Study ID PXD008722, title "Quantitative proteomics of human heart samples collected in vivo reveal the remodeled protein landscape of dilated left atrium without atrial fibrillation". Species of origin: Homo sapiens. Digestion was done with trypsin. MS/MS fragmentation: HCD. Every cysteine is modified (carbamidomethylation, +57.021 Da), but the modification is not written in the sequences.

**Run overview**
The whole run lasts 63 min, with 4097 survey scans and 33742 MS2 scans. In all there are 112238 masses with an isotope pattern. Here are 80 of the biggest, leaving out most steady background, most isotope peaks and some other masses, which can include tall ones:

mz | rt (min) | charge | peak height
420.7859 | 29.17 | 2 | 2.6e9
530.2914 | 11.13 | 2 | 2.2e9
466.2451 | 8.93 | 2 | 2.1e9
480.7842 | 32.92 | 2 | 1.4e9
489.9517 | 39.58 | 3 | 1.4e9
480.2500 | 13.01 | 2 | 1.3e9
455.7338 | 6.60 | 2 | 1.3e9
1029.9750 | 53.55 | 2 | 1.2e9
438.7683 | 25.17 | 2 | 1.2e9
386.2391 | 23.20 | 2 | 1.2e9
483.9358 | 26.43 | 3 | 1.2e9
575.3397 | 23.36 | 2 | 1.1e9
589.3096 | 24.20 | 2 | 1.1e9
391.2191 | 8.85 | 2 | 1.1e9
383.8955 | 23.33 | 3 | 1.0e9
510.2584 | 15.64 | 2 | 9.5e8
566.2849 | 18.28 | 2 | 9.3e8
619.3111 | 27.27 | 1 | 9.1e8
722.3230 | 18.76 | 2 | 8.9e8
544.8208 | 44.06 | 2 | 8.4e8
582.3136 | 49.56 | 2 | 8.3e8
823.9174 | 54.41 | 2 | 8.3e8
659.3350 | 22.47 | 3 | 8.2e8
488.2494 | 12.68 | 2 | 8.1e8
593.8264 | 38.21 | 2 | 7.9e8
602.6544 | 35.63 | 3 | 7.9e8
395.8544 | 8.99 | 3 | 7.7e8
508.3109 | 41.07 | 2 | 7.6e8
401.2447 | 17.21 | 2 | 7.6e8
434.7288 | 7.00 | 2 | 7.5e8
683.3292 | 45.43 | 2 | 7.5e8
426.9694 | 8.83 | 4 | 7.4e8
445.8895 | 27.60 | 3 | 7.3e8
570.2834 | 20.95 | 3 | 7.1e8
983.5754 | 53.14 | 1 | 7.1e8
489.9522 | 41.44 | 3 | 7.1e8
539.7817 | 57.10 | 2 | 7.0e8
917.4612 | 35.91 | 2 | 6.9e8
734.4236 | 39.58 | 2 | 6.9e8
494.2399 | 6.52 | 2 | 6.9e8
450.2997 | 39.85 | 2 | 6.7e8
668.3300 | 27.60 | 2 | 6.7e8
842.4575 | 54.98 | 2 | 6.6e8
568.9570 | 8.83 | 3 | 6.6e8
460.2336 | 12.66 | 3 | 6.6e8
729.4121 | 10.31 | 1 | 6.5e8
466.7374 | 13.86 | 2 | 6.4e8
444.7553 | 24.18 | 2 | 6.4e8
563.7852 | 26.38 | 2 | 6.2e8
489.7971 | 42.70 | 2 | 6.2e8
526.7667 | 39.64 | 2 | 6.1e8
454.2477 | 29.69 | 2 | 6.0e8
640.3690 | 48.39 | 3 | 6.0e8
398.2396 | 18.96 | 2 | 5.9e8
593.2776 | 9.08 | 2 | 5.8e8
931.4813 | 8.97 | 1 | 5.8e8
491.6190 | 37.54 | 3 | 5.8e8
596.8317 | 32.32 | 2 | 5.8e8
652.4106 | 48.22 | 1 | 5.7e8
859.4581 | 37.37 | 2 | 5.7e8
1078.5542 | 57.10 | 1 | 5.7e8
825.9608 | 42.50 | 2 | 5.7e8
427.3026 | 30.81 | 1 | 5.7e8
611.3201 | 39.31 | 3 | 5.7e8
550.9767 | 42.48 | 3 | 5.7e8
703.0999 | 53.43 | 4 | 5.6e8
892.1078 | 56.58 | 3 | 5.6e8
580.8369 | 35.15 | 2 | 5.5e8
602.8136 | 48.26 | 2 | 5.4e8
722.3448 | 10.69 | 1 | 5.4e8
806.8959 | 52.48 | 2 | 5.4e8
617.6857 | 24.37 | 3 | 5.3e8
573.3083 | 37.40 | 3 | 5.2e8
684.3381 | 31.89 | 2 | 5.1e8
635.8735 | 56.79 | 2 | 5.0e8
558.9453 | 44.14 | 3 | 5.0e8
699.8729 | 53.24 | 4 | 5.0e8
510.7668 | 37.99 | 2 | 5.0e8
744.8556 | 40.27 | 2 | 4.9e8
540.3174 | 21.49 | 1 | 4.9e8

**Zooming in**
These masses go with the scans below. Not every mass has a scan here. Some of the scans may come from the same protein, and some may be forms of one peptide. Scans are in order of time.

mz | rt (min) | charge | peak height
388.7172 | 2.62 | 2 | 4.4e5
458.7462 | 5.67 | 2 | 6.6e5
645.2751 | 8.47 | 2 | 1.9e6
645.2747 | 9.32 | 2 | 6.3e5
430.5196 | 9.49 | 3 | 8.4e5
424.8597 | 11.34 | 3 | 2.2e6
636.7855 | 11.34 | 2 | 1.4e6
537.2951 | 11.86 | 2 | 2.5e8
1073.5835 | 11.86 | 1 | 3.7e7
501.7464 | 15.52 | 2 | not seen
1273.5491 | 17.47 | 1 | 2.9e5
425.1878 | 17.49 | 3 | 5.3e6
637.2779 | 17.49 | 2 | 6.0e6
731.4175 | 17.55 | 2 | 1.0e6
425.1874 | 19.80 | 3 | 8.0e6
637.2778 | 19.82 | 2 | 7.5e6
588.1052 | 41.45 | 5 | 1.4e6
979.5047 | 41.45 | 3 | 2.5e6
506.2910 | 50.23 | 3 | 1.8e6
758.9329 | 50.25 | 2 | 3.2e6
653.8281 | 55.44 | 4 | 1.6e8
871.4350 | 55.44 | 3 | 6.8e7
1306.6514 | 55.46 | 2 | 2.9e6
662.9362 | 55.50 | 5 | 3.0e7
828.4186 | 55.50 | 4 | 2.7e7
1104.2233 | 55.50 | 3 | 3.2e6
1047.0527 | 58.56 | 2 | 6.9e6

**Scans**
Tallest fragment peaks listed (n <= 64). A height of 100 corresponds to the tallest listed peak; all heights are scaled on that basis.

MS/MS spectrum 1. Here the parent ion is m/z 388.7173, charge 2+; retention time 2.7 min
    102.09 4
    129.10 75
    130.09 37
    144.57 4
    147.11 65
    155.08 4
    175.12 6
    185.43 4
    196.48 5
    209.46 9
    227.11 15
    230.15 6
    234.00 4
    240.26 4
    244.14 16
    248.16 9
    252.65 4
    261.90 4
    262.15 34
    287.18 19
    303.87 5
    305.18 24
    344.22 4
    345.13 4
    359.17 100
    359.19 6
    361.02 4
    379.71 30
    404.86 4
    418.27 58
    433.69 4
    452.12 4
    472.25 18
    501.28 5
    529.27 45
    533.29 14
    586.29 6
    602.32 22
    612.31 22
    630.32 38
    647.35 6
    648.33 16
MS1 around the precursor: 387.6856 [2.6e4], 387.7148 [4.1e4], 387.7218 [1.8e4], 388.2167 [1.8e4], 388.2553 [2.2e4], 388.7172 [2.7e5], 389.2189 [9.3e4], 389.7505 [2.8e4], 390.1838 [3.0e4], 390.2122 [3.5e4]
Candidates, best first:
  SRDIGTK	confident
Peak annotations: y1-H2O at 129.10, y1-NH3 at 130.09, y1 at 147.11, b2-NH3 at 227.11, y2-H2O at 230.15, b2 at 244.14, y2 at 248.16, y3 at 305.18, b3 at 359.17, precursor-H2O 2+ at 379.71, y4 at 418.27, b4 at 472.25, a5 at 501.28, b5 at 529.27, y5 at 533.29, a6 at 602.32, b6-H2O at 612.31, b6 at 630.32

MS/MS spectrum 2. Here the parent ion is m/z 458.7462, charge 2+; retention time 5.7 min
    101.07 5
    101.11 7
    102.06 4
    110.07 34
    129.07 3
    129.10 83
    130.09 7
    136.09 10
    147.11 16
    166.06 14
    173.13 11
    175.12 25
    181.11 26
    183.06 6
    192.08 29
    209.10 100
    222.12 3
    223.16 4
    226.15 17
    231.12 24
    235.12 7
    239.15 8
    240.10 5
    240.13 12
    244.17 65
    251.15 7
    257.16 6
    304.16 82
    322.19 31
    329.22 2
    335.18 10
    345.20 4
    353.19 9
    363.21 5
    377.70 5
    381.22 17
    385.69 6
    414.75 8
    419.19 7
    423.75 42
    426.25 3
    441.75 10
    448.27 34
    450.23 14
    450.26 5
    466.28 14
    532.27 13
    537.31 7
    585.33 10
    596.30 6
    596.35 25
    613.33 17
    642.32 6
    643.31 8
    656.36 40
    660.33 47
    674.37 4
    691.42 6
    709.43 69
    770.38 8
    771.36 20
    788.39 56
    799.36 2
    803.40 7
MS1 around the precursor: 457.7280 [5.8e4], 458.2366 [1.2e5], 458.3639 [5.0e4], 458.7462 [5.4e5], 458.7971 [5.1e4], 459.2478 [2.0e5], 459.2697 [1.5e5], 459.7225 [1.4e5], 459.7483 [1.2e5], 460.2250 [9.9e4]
Candidates, best first:
  KQQLDER	confident
Peak annotations: immonium Q at 101.07, a1 at 101.11, immonium E at 102.06, y1 at 175.12, b2-H2O at 239.15, b2-NH3 at 240.13, b2 at 257.16, y2 at 304.16, y6-H2O 2+ at 385.69, y3 at 419.19, precursor-NH3 2+ at 450.23, y4 at 532.27, b5-NH3 at 596.30, b5 at 613.33, y5-H2O at 642.32, y5-NH3 at 643.31, y5 at 660.33, y6-H2O at 770.38, y6-NH3 at 771.36, y6 at 788.39

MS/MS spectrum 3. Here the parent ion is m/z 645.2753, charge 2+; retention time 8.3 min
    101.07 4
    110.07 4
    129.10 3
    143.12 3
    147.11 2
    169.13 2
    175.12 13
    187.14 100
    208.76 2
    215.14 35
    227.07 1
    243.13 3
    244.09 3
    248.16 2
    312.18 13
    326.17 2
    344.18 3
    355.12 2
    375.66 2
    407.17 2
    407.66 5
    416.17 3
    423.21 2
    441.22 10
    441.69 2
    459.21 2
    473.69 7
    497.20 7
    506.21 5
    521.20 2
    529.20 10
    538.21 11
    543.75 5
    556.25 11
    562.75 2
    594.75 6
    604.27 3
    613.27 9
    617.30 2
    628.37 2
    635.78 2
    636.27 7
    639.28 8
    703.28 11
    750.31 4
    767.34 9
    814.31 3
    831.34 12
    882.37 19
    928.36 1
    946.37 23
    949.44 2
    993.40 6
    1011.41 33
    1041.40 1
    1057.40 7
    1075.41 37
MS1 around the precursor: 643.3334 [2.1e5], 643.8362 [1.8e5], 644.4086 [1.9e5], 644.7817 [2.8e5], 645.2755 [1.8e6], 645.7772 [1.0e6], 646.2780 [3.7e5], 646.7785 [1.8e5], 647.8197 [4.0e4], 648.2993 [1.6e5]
Candidates, best first:
  TLEDQM[Oxidation]N[Deamidated]EHR	confident
Peak annotations: immonium Q at 101.07, immonium H at 110.07, y1 at 175.12, a2 at 187.14, b2 at 215.14, internal-LE at 243.13, internal-DQ at 244.09, y2 at 312.18, b3-H2O at 326.17, b3 at 344.18, y6-H2O 2+ at 407.17, y6-NH3 2+ at 407.66, y6 2+ at 416.17, y3-H2O at 423.21, y3 at 441.22, y7-CH4SO 2+ at 441.69, b4 at 459.21, y7 2+ at 473.69, y8-CH4SO 2+ at 506.21, y8-H2O 2+ at 529.20, y8 2+ at 538.21, y4 at 556.25, y9-CH4SO 2+ at 562.75, y9 2+ at 594.75, precursor-CH4SO 2+ at 613.27, precursor-H2O 2+ at 636.27, y5-CH4SO at 639.28, y5 at 703.28, y6-CH4SO at 767.34, y6-NH3 at 814.31, y6 at 831.34, y7-CH4SO at 882.37, y7-H2O at 928.36, y7 at 946.37, y8-CH4SO at 1011.41, y8-H2O at 1057.40, y8 at 1075.41

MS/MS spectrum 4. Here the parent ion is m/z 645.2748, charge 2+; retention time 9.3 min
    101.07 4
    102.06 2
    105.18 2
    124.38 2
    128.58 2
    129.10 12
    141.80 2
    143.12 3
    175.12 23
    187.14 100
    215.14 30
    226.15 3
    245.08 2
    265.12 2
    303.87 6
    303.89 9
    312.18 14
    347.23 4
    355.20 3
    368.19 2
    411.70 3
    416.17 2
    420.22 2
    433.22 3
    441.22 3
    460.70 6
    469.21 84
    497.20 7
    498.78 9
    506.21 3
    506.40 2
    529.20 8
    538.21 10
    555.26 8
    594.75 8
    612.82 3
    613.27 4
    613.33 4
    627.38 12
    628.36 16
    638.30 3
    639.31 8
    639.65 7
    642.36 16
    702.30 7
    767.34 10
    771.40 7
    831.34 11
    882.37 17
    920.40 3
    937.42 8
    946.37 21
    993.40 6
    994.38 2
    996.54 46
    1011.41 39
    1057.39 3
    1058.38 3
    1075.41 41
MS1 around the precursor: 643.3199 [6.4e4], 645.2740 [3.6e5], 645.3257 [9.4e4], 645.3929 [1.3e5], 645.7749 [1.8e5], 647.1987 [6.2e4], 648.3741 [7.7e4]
Same precursor as scan 3. A modification may sit on another residue here, which would move the fragments between the two sites. The peaks in common include that scan's y2, y3, y6, y6 2+, y7, y8, y8 2+ and y9 2+.
Candidates, best first:
  TLEDQ[Deamidated]M[Oxidation]NEHR	confident
Peak annotations: immonium E at 102.06, y1 at 175.12, a2 at 187.14, b2 at 215.14, internal-ED at 245.08, y2 at 312.18, y6 2+ at 416.17, y3 at 441.22, y8-CH4SO 2+ at 506.21, y8-H2O 2+ at 529.20, y8 2+ at 538.21, y4 at 555.26, y9 2+ at 594.75, precursor-CH4SO 2+ at 613.27, y5-CH4SO at 638.30, y5 at 702.30, y6-CH4SO at 767.34, y6 at 831.34, y7-CH4SO at 882.37, y7 at 946.37, y8-CH4SO at 1011.41, y8-H2O at 1057.39, y8-NH3 at 1058.38, y8 at 1075.41

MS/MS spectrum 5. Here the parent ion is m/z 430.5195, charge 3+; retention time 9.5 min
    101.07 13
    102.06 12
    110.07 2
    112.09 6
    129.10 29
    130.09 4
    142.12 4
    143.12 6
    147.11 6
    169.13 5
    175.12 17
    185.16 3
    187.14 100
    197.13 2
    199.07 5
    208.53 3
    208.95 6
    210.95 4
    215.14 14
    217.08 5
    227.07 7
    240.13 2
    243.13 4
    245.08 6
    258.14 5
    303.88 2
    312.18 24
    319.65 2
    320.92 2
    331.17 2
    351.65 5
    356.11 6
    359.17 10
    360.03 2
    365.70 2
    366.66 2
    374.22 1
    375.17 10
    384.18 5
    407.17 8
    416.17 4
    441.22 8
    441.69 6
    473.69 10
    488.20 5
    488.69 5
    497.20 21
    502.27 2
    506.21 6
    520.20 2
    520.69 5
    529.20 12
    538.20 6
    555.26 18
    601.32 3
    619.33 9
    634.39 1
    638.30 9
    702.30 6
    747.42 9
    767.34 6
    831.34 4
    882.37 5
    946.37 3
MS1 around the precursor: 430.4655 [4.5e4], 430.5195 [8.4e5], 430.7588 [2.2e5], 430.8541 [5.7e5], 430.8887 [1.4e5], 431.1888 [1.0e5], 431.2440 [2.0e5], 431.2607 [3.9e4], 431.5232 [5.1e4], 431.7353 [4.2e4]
Same neutral mass as scan 3, at another charge. A modification may sit on another residue here, which would move the fragments between the two sites. The peaks in common include scan 3's y1, y2, y3, y6, y6 2+, y7, y7 2+ and y8 2+.
Candidates, best first:
  TLEDQ[Deamidated]M[Oxidation]NEHR	confident
Peak annotations: immonium E at 102.06, immonium H at 110.07, immonium R-NH3 at 112.09, y1 at 175.12, a2 at 187.14, b2-H2O at 197.13, b2 at 215.14, internal-ED-CO at 217.08, internal-ED-H2O at 227.07, internal-LE at 243.13, internal-ED at 245.08, y2 at 312.18, y5-CH4SO 2+ at 319.65, y5 2+ at 351.65, y6-CH4SO 2+ at 384.18, y6-H2O 2+ at 407.17, y6 2+ at 416.17, y3 at 441.22, y7-CH4SO 2+ at 441.69, y7 2+ at 473.69, y8-CH4SO 2+ at 506.21, y8-H2O 2+ at 529.20, y8 2+ at 538.20, y4 at 555.26, y5-CH4SO at 638.30, y5 at 702.30, y6-CH4SO at 767.34, y6 at 831.34, y7-CH4SO at 882.37, y7 at 946.37

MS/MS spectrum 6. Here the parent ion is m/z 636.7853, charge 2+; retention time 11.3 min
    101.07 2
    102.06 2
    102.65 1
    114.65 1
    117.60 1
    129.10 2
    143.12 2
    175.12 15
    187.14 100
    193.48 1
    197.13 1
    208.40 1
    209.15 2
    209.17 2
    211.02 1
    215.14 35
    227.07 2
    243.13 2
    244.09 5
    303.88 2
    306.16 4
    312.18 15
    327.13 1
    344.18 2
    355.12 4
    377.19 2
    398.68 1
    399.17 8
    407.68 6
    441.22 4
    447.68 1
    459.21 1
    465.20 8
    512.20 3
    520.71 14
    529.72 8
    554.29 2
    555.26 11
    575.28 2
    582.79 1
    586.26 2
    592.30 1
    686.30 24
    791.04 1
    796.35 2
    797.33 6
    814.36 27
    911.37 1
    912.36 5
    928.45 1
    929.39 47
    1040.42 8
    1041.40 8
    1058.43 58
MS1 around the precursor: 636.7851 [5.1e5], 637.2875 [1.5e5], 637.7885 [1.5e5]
Compared with scan 4, this peptide measures about 16.98 Da lighter. Recurring here: scan 4's b2, y1, y2, y3 and y4. Shifted by that mass, divided by the ion's charge: scan 4's y6 to 814.36, y6 2+ to 407.68, y7 to 929.39, y8 to 1058.43, y8 2+ to 529.72.
Candidates, best first:
  TLEDQMNEHR	confident
Peak annotations: immonium Q at 101.07, immonium E at 102.06, y1 at 175.12, a2 at 187.14, b2-H2O at 197.13, b2 at 215.14, internal-LE at 243.13, internal-DQ at 244.09, y2 at 312.18, b3 at 344.18, y6-H2O 2+ at 398.68, y6-NH3 2+ at 399.17, y6 2+ at 407.68, y3 at 441.22, b4 at 459.21, y7 2+ at 465.20, y8-H2O 2+ at 520.71, y8 2+ at 529.72, y4 at 555.26, y9 2+ at 586.26, y5 at 686.30, y6-H2O at 796.35, y6-NH3 at 797.33, y6 at 814.36, y7-H2O at 911.37, y7-NH3 at 912.36, y7 at 929.39, y8-H2O at 1040.42, y8-NH3 at 1041.40, y8 at 1058.43

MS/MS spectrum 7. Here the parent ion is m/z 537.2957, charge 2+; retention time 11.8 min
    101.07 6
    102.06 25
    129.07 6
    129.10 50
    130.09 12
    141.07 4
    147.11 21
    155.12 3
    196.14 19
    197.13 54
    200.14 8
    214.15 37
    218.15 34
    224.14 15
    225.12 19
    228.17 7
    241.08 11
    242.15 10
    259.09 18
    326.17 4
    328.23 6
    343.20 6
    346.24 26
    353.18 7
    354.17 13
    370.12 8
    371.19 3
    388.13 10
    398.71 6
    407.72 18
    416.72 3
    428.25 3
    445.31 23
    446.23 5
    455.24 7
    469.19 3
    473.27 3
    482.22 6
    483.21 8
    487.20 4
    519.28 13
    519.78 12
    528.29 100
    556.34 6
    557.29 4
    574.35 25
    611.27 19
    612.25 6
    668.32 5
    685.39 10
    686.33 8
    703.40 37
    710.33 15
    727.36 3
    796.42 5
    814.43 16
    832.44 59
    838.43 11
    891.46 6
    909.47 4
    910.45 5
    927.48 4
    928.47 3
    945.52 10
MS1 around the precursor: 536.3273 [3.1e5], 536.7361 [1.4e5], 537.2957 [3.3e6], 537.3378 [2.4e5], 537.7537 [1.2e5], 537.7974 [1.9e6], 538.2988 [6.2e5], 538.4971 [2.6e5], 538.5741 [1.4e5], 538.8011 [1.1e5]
Candidates, best first:
  QLEEEVKAK	confident
Peak annotations: a1 at 101.07, immonium E at 102.06, y1-H2O at 129.10, y1-NH3 at 130.09, y1 at 147.11, y2-H2O at 200.14, a2 at 214.15, y2 at 218.15, b2-H2O at 224.14, b2-NH3 at 225.12, internal-VK at 228.17, internal-EE-H2O at 241.08, b2 at 242.15, internal-EE at 259.09, y3-H2O at 328.23, a3 at 343.20, y3 at 346.24, b3-H2O at 353.18, b3-NH3 at 354.17, internal-EEE-H2O at 370.12, b3 at 371.19, internal-EEE at 388.13, y7-H2O 2+ at 407.72, y7 2+ at 416.72, internal-EVKA at 428.25, y4 at 445.31, b8-H2O 2+ at 455.24, y8 2+ at 473.27, b4-H2O at 482.22, b4-NH3 at 483.21, internal-EEEV at 487.20, precursor-H2O 2+ at 528.29, y5-H2O at 556.34, y5 at 574.35, b5-H2O at 611.27, b5-NH3 at 612.25, y6-H2O at 685.39, y6 at 703.40, b6-H2O at 710.33, y7-H2O at 814.43, y7 at 832.44, b7-H2O at 838.43, b8-H2O at 909.47, b8-NH3 at 910.45, b8 at 927.48, y8 at 945.52

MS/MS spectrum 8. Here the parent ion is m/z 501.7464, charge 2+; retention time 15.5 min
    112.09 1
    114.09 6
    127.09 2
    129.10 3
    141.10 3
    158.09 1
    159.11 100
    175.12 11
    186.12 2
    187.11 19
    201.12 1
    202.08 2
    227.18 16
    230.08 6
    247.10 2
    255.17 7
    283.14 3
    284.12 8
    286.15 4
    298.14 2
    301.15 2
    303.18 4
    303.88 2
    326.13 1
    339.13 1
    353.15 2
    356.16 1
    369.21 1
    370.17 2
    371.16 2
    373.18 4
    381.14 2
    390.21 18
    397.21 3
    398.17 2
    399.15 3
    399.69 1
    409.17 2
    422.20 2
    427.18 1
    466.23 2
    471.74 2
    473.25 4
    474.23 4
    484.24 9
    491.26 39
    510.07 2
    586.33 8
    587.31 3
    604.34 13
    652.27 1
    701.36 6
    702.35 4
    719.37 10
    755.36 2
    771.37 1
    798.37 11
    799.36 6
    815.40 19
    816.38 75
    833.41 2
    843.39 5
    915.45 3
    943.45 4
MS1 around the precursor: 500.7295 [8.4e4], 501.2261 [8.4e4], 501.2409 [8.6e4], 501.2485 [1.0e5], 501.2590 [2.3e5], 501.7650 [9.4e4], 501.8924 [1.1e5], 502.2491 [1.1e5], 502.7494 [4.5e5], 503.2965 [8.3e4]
Candidates, best first:
  SVN[Ammonia-loss]DLTSQR	likely
Peak annotations: immonium R-NH3 at 112.09, y1-NH3 at 158.09, a2 at 159.11, y1 at 175.12, b2 at 187.11, b3 at 284.12, y2-NH3 at 286.15, y2 at 303.18, internal-N[Ammonia-loss]DL at 326.13, a4 at 371.16, y3-NH3 at 373.18, b4-H2O at 381.14, y3 at 390.21, b4 at 399.15, y7-H2O 2+ at 399.69, internal-N[Ammonia-loss]DLT at 427.18, y4-H2O at 473.25, y4-NH3 at 474.23, y4 at 491.26, y5-H2O at 586.33, y5-NH3 at 587.31, y5 at 604.34, y6-H2O at 701.36, y6-NH3 at 702.35, y6 at 719.37, y7-H2O at 798.37, y7-NH3 at 799.36, y7 at 816.38, y8 at 915.45

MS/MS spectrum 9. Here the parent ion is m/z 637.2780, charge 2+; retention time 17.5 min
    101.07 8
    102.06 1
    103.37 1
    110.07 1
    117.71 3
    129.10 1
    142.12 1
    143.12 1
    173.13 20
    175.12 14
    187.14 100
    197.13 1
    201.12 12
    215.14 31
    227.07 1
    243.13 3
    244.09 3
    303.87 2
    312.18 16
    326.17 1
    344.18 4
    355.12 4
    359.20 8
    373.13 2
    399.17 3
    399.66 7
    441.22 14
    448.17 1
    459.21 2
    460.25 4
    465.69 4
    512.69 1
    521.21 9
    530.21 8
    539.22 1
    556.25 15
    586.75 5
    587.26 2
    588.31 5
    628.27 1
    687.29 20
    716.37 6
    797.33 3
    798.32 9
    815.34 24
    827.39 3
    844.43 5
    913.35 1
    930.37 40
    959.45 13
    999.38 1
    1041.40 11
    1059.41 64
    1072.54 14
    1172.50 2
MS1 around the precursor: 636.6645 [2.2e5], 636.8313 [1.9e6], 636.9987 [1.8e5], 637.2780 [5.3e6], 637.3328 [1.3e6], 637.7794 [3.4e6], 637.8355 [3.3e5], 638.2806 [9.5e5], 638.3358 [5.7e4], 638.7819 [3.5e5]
Relative to scan 6, the neutral mass is about 0.99 Da heavier. Shared peaks include that scan's b2, b3, b4, y1, y2 and y3. Moved by the same mass, divided by the ion's charge: that scan's y4 to 556.25, y5 to 687.29, y6 to 815.34, y7 to 930.37, y7 2+ to 465.69.
Candidates, best first:
  TLEDQMN[Deamidated]EHR	confident
Peak annotations: immonium Q at 101.07, immonium E at 102.06, immonium H at 110.07, y1 at 175.12, a2 at 187.14, b2-H2O at 197.13, b2 at 215.14, internal-LE at 243.13, internal-DQ at 244.09, y2 at 312.18, b3-H2O at 326.17, b3 at 344.18, internal-EDQ-H2O at 355.12, internal-EDQ at 373.13, y6-H2O 2+ at 399.17, y6-NH3 2+ at 399.66, y3 at 441.22, b4 at 459.21, y7 2+ at 465.69, y8-H2O 2+ at 521.21, y8 2+ at 530.21, y4-NH3 at 539.22, y4 at 556.25, y9 2+ at 586.75, b5 at 587.26, precursor-H2O 2+ at 628.27, y5 at 687.29, y6-H2O at 797.33, y6-NH3 at 798.32, y6 at 815.34, y7-NH3 at 913.35, y7 at 930.37, y8-H2O at 1041.40, y8 at 1059.41, y9 at 1172.50

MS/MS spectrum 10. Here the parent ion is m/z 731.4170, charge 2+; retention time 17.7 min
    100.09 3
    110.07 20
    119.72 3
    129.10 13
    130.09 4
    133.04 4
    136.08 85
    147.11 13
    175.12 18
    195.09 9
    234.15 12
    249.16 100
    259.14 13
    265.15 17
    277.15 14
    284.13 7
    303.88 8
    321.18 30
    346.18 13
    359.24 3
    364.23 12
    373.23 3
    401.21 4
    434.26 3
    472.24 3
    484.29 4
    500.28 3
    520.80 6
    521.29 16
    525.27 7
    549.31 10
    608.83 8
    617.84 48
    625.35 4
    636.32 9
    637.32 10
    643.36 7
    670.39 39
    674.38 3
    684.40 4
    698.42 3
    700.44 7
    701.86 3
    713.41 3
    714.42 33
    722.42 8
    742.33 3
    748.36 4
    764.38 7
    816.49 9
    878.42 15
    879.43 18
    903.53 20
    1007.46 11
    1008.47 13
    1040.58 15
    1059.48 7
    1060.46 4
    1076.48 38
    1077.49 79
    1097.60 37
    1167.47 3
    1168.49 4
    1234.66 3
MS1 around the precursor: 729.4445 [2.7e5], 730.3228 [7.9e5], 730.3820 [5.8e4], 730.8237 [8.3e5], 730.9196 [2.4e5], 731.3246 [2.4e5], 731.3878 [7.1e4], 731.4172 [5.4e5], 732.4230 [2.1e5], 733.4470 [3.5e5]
Candidates, best first:
  LLHGHSSLKEALR with an M+1 precursor	probable
Peak annotations: immonium H at 110.07, y1 at 175.12, y3 at 359.24, b3 at 364.23, y9 2+ at 520.80, y9 2+ 13C at 521.29, y10 2+ at 549.31, y11-H2O 2+ at 608.83, y11 2+ at 617.84, y12 2+ at 674.38, y7 at 816.49, y8 at 903.53, y9 at 1040.58, y10 at 1097.60, y11 at 1234.66

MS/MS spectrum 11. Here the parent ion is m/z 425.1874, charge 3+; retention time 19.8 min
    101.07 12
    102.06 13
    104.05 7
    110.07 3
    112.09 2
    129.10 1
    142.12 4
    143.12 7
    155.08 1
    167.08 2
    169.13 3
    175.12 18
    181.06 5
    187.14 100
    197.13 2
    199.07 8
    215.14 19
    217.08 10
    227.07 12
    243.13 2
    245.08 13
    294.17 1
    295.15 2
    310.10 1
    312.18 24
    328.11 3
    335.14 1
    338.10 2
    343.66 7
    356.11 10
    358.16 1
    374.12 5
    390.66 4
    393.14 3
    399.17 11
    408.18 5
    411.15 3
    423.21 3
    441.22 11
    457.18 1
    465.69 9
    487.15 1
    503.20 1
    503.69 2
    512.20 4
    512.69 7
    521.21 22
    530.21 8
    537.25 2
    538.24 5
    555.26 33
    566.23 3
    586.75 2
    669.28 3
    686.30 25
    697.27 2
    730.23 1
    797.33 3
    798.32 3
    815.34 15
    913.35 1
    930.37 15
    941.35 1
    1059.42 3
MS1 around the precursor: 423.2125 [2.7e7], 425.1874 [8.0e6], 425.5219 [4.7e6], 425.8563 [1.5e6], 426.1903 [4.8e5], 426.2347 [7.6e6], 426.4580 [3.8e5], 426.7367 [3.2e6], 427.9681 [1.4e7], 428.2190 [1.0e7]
Same neutral mass as scan 9, at another charge, but 2 min later. A modification may sit on another residue here, which would move the fragments between the two sites. The peaks in common include scan 9's y2, y3, y6, y7, y7 2+, y8, y8 2+ and y9 2+.
Candidates, best first:
  TLEDQ[Deamidated]MNEHR	confident
Peak annotations: immonium E at 102.06, immonium M at 104.05, immonium H at 110.07, immonium R-NH3 at 112.09, y1 at 175.12, a2 at 187.14, b2-H2O at 197.13, b2 at 215.14, internal-ED-CO at 217.08, internal-ED-H2O at 227.07, internal-LE at 243.13, internal-ED at 245.08, y2-H2O at 294.17, y2-NH3 at 295.15, y2 at 312.18, y5-NH3 2+ at 335.14, y5 2+ at 343.66, internal-EDQ[Deamidated]-H2O at 356.11, internal-LED at 358.16, internal-EDQ[Deamidated] at 374.12, y6-H2O 2+ at 399.17, y6 2+ at 408.18, y3-H2O at 423.21, y3 at 441.22, y7-NH3 2+ at 457.18, y7 2+ at 465.69, y8-H2O 2+ at 521.21, y8 2+ at 530.21, y4-H2O at 537.25, y4-NH3 at 538.24, y4 at 555.26, y9 2+ at 586.75, y5-NH3 at 669.28, y5 at 686.30, y6-H2O at 797.33, y6-NH3 at 798.32, y6 at 815.34, y7-NH3 at 913.35, y7 at 930.37, y8 at 1059.42

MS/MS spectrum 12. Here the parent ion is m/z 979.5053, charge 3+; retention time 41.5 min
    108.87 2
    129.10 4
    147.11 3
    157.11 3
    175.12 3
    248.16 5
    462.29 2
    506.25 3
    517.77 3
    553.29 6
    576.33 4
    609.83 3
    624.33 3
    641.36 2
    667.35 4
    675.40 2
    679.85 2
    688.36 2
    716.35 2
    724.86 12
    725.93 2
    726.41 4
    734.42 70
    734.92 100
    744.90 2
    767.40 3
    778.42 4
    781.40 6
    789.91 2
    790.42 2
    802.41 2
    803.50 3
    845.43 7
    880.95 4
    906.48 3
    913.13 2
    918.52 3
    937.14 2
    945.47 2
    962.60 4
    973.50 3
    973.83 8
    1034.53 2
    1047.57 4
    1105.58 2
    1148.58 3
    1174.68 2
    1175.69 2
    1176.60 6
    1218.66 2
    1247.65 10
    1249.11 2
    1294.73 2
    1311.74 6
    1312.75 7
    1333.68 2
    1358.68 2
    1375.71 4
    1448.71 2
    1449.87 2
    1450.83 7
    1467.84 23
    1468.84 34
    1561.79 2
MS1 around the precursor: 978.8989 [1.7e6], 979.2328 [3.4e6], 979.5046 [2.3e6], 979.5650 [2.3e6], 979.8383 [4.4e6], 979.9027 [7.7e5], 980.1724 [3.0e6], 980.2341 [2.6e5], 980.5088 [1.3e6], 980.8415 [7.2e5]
Candidates, best first:
  KALQEAHQQALDDLQAEEDKVNTLTK	confident
Peak annotations: y1-H2O at 129.10, y1 at 147.11, y2 at 248.16, y4 at 462.29, b9 2+ at 517.77, b10 2+ at 553.29, y5 at 576.33, b11 2+ at 609.83, y11 2+ at 624.33, b6 at 641.36, b12 2+ at 667.35, y6 at 675.40, y12-NH3 2+ at 679.85, y12 2+ at 688.36, b13-NH3 2+ at 716.35, b13 2+ at 724.86, y13 2+ at 744.90, b7 at 778.42, b14 2+ at 781.40, y14 2+ at 802.41, y7 at 803.50, b15 2+ at 845.43, b16 2+ at 880.95, b8 at 906.48, y24 3+ at 913.13, y8 at 918.52, b17 2+ at 945.47, precursor-H2O 3+ at 973.50, precursor-NH3 3+ at 973.83, b9 at 1034.53, y9 at 1047.57, b10 at 1105.58, y20 2+ at 1148.58, y10 at 1176.60, b11 at 1218.66, y11 at 1247.65, b12 at 1333.68, y12-NH3 at 1358.68, y12 at 1375.71, b13 at 1448.71, b14 at 1561.79

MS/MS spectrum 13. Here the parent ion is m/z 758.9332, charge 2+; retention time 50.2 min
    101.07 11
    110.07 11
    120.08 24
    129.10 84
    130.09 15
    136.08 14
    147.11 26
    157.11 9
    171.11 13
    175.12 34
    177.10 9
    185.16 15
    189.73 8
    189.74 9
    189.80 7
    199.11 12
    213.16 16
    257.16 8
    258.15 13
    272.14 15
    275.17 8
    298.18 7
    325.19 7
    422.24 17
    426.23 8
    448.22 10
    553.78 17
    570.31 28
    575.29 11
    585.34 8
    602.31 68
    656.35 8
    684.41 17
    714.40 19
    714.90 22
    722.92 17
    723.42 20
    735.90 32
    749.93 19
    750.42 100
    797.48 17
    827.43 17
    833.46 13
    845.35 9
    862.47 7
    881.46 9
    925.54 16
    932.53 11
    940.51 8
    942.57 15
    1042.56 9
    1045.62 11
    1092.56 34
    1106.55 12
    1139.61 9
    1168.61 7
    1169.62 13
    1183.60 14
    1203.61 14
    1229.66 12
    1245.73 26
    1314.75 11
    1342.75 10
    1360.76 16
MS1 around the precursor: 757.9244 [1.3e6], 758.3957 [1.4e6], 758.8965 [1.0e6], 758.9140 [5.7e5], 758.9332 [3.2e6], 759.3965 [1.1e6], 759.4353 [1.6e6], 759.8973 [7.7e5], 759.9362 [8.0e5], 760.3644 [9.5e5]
Candidates, best first:
  RDSLLVIQW[Trp->Kynurenin]NIR	probable
Peak annotations: immonium Q at 101.07, y1-H2O at 157.11, y1 at 175.12, b2 at 272.14, y4-NH3 at 575.29, b5 at 585.34, b6 at 684.41, precursor-H2O 2+ at 749.93, precursor-NH3 2+ at 750.42, b7 at 797.48, y6 at 833.46, b8 at 925.54, y7 at 932.53, y8 at 1045.62, b10 at 1229.66, y10 at 1245.73, a11 at 1314.75, b11 at 1342.75, y11 at 1360.76

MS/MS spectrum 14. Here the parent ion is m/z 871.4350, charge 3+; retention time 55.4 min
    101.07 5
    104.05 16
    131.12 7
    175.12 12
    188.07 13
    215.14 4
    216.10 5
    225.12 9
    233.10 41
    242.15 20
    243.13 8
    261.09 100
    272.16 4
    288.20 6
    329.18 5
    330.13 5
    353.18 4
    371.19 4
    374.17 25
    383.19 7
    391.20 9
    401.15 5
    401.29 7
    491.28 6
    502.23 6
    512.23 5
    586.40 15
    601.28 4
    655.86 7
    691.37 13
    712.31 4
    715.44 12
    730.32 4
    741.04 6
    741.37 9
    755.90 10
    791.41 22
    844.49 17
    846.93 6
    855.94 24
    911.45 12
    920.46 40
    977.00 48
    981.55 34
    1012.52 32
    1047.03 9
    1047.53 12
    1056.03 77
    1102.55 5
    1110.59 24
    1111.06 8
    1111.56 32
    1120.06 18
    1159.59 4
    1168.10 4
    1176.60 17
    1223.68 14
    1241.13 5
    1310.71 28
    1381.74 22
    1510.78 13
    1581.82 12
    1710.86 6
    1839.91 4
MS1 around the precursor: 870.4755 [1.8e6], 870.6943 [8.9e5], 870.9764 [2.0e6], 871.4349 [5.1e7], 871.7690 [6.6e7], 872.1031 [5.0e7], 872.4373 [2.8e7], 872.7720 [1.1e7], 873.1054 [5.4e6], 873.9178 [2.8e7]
Candidates, best first:
  MELQSALEEAEASLEHEEGKILR	confident
Peak annotations: immonium Q at 101.07, immonium M at 104.05, y1 at 175.12, internal-EL-CO at 215.14, internal-QS at 216.10, internal-EL-H2O at 225.12, a2 at 233.10, internal-LQ at 242.15, internal-EL at 243.13, b2 at 261.09, internal-SAL at 272.16, y2 at 288.20, internal-LQS at 329.18, internal-EEA at 330.13, internal-ELQ-H2O at 353.18, internal-ELQ at 371.19, b3 at 374.17, y3 at 401.29, y8 2+ at 491.28, b4 at 502.23, y5 at 586.40, y11 2+ at 655.86, y12 2+ at 691.37, y6 at 715.44, y13 2+ at 755.90, y14 2+ at 791.41, y7 at 844.49, y15-H2O 2+ at 846.93, y15 2+ at 855.94, y16-H2O 2+ at 911.45, y16 2+ at 920.46, y17 2+ at 977.00, y8 at 981.55, y18 2+ at 1012.52, y19-H2O 2+ at 1047.03, y19-NH3 2+ at 1047.53, y19 2+ at 1056.03, y9 at 1110.59, y20-H2O 2+ at 1111.06, y20-NH3 2+ at 1111.56, y20 2+ at 1120.06, y21-NH3 2+ at 1168.10, y21 2+ at 1176.60, y10 at 1223.68, y22 2+ at 1241.13, y11 at 1310.71, y12 at 1381.74, y13 at 1510.78, y14 at 1581.82, y15 at 1710.86, y16 at 1839.91

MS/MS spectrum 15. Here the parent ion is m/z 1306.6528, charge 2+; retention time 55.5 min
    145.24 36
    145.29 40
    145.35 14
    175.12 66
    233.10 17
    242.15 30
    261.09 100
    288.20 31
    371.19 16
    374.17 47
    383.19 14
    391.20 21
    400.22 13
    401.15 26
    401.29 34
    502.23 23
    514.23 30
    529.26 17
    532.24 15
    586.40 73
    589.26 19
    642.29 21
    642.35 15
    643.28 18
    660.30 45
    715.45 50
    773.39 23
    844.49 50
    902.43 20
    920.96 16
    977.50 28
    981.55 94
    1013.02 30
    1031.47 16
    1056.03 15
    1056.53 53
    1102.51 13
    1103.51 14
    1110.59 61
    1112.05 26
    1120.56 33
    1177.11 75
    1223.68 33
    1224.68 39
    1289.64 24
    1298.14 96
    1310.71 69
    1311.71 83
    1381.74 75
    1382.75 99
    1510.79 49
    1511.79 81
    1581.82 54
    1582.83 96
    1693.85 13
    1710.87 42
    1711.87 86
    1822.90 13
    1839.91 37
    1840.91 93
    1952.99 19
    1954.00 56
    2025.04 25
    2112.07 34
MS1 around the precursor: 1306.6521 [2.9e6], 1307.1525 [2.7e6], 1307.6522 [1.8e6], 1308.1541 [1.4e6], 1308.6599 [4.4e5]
Same neutral mass as scan 14, in a different charge state and at about the same time. The peaks in common include scan 14's y10, y11, y12, y13, y14, y15, y16 and y19 2+.
Candidates, best first:
  MELQSALEEAEASLEHEEGKILR	confident
Peak annotations: y1 at 175.12, a2 at 233.10, internal-LQ at 242.15, b2 at 261.09, y2 at 288.20, internal-ELQ at 371.19, b3 at 374.17, internal-LQSA at 400.22, y3 at 401.29, b4 at 502.23, y5 at 586.40, b5 at 589.26, b6-H2O at 642.29, b6 at 660.30, y6 at 715.45, b7 at 773.39, y7 at 844.49, b8 at 902.43, y8 at 981.55, b9 at 1031.47, y19 2+ at 1056.03, b10 at 1102.51, b10 13C at 1103.51, y9 at 1110.59, y10 at 1223.68, y10 13C at 1224.68, precursor-NH3 2+ at 1298.14, y11 at 1310.71, y11 13C at 1311.71, y12 at 1381.74, y12 13C at 1382.75, y13 at 1510.79, y13 13C at 1511.79, y14 at 1581.82, y14 13C at 1582.83, y15 at 1710.87, y15 13C at 1711.87, y16 at 1839.91, y17 at 1952.99

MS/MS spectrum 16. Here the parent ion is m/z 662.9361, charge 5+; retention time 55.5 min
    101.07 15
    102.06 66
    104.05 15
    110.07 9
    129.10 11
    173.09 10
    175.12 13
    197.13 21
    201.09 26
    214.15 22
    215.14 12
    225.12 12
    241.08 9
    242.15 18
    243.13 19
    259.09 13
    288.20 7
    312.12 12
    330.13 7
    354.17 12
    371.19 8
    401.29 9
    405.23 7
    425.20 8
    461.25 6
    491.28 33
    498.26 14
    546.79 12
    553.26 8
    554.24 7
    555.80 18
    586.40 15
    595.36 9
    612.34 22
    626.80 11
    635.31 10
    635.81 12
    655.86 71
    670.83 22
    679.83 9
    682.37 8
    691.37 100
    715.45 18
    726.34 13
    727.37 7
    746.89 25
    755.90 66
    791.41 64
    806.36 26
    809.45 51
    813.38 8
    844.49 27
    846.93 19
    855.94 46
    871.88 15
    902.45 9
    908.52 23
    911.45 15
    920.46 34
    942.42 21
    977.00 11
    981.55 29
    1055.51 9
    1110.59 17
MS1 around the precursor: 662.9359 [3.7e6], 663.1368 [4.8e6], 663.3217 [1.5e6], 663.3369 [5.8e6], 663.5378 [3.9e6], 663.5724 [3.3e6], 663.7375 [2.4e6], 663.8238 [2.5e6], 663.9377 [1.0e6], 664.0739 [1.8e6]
Against scan 15, this peptide measures about 698.35 Da heavier. Shared peaks include scan 15's y1, y2, y3, y5, y6, y7, y8 and y9.
Candidates, best first:
  QLEAEKMELQSALEEAEASLEHEEGKILR	confident
Peak annotations: a1 at 101.07, immonium E at 102.06, immonium M at 104.05, immonium H at 110.07, internal-EA-CO at 173.09, y1 at 175.12, internal-EA at 201.09, a2 at 214.15, internal-LE-CO at 215.14, b2-NH3 at 225.12, internal-EE-H2O at 241.08, b2 at 242.15, internal-LE at 243.13, internal-EE at 259.09, y2 at 288.20, internal-EAE-H2O at 312.12, internal-EAE at 330.13, b3-NH3 at 354.17, b3 at 371.19, y3 at 401.29, b4-NH3 at 425.20, y12 3+ at 461.25, y8 2+ at 491.28, y9-H2O 2+ at 546.79, b5-H2O at 553.26, b5-NH3 at 554.24, y9 2+ at 555.80, y5 at 586.40, y10 2+ at 612.34, b11-H2O 2+ at 635.31, b11-NH3 2+ at 635.81, y11 2+ at 655.86, b12-H2O 2+ at 670.83, b12 2+ at 679.83, y12-H2O 2+ at 682.37, y12 2+ at 691.37, y6 at 715.45, b13-H2O 2+ at 727.37, y13-H2O 2+ at 746.89, y13 2+ at 755.90, y14 2+ at 791.41, b7-NH3 at 813.38, y7 at 844.49, y15-H2O 2+ at 846.93, y15 2+ at 855.94, y16-H2O 2+ at 911.45, y16 2+ at 920.46, b8-NH3 at 942.42, y17 2+ at 977.00, y8 at 981.55, b9-NH3 at 1055.51, y9 at 1110.59

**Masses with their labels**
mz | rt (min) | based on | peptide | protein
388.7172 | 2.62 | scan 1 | SRDIGTK | MYH7
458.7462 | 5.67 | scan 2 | KQQLDER | MYH7 (or a close relative)
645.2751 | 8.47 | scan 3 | TLEDQM[Oxidation]N[Deamidated]EHR | MYH7
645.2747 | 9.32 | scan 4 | TLEDQ[Deamidated]M[Oxidation]NEHR | MYH7
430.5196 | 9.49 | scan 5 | TLEDQ[Deamidated]M[Oxidation]NEHR | MYH7
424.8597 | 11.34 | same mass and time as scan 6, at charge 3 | TLEDQMNEHR | MYH7
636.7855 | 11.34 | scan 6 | TLEDQMNEHR | MYH7
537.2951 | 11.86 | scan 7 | QLEEEVKAK | MYH7
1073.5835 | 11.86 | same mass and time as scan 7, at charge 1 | QLEEEVKAK | MYH7
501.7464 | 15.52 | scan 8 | SVN[Ammonia-loss]DLTSQR (uncertain) | MYH7, if the peptide is right
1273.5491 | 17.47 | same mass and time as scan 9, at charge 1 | TLEDQMN[Deamidated]EHR | MYH7
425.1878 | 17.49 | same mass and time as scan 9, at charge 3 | TLEDQMN[Deamidated]EHR | MYH7
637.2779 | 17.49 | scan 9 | TLEDQMN[Deamidated]EHR | MYH7
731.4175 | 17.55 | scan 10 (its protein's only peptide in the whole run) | LLHGHSSLKEALR with an M+1 precursor | LARS2 (rests on one peptide)
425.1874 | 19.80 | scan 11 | TLEDQ[Deamidated]MNEHR | MYH7
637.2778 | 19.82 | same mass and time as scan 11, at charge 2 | TLEDQ[Deamidated]MNEHR | MYH7
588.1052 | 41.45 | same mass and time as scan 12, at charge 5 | KALQEAHQQALDDLQAEEDKVNTLTK | MYH7
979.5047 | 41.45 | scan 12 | KALQEAHQQALDDLQAEEDKVNTLTK | MYH7
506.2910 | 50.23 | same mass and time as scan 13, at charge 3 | RDSLLVIQW[Trp->Kynurenin]NIR | MYH7
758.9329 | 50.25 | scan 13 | RDSLLVIQW[Trp->Kynurenin]NIR | MYH7
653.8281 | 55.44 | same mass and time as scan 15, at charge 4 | MELQSALEEAEASLEHEEGKILR | MYH7
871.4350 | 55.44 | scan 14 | MELQSALEEAEASLEHEEGKILR | MYH7
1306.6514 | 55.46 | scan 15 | MELQSALEEAEASLEHEEGKILR | MYH7
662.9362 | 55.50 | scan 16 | QLEAEKMELQSALEEAEASLEHEEGKILR | MYH7
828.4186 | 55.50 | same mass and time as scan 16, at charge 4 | QLEAEKMELQSALEEAEASLEHEEGKILR | MYH7
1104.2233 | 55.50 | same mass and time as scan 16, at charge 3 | QLEAEKMELQSALEEAEASLEHEEGKILR | MYH7
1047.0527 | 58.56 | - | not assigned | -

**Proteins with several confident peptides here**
- Scans 1, 2, 3, 4, 5, 6, 7, 9, 11, 12, 13, 14, 15 and 16: 8 peptides of Myosin-7 (MYH7, P12883). These scans cover residues 808-819, 997-1022, 1073-1079, 1251-1260, 1318-1326, 1532-1560 and 1924-1930 of its 1935 residues. 1 of the peptides could also come from a close relative. Scan 8 may belong here too.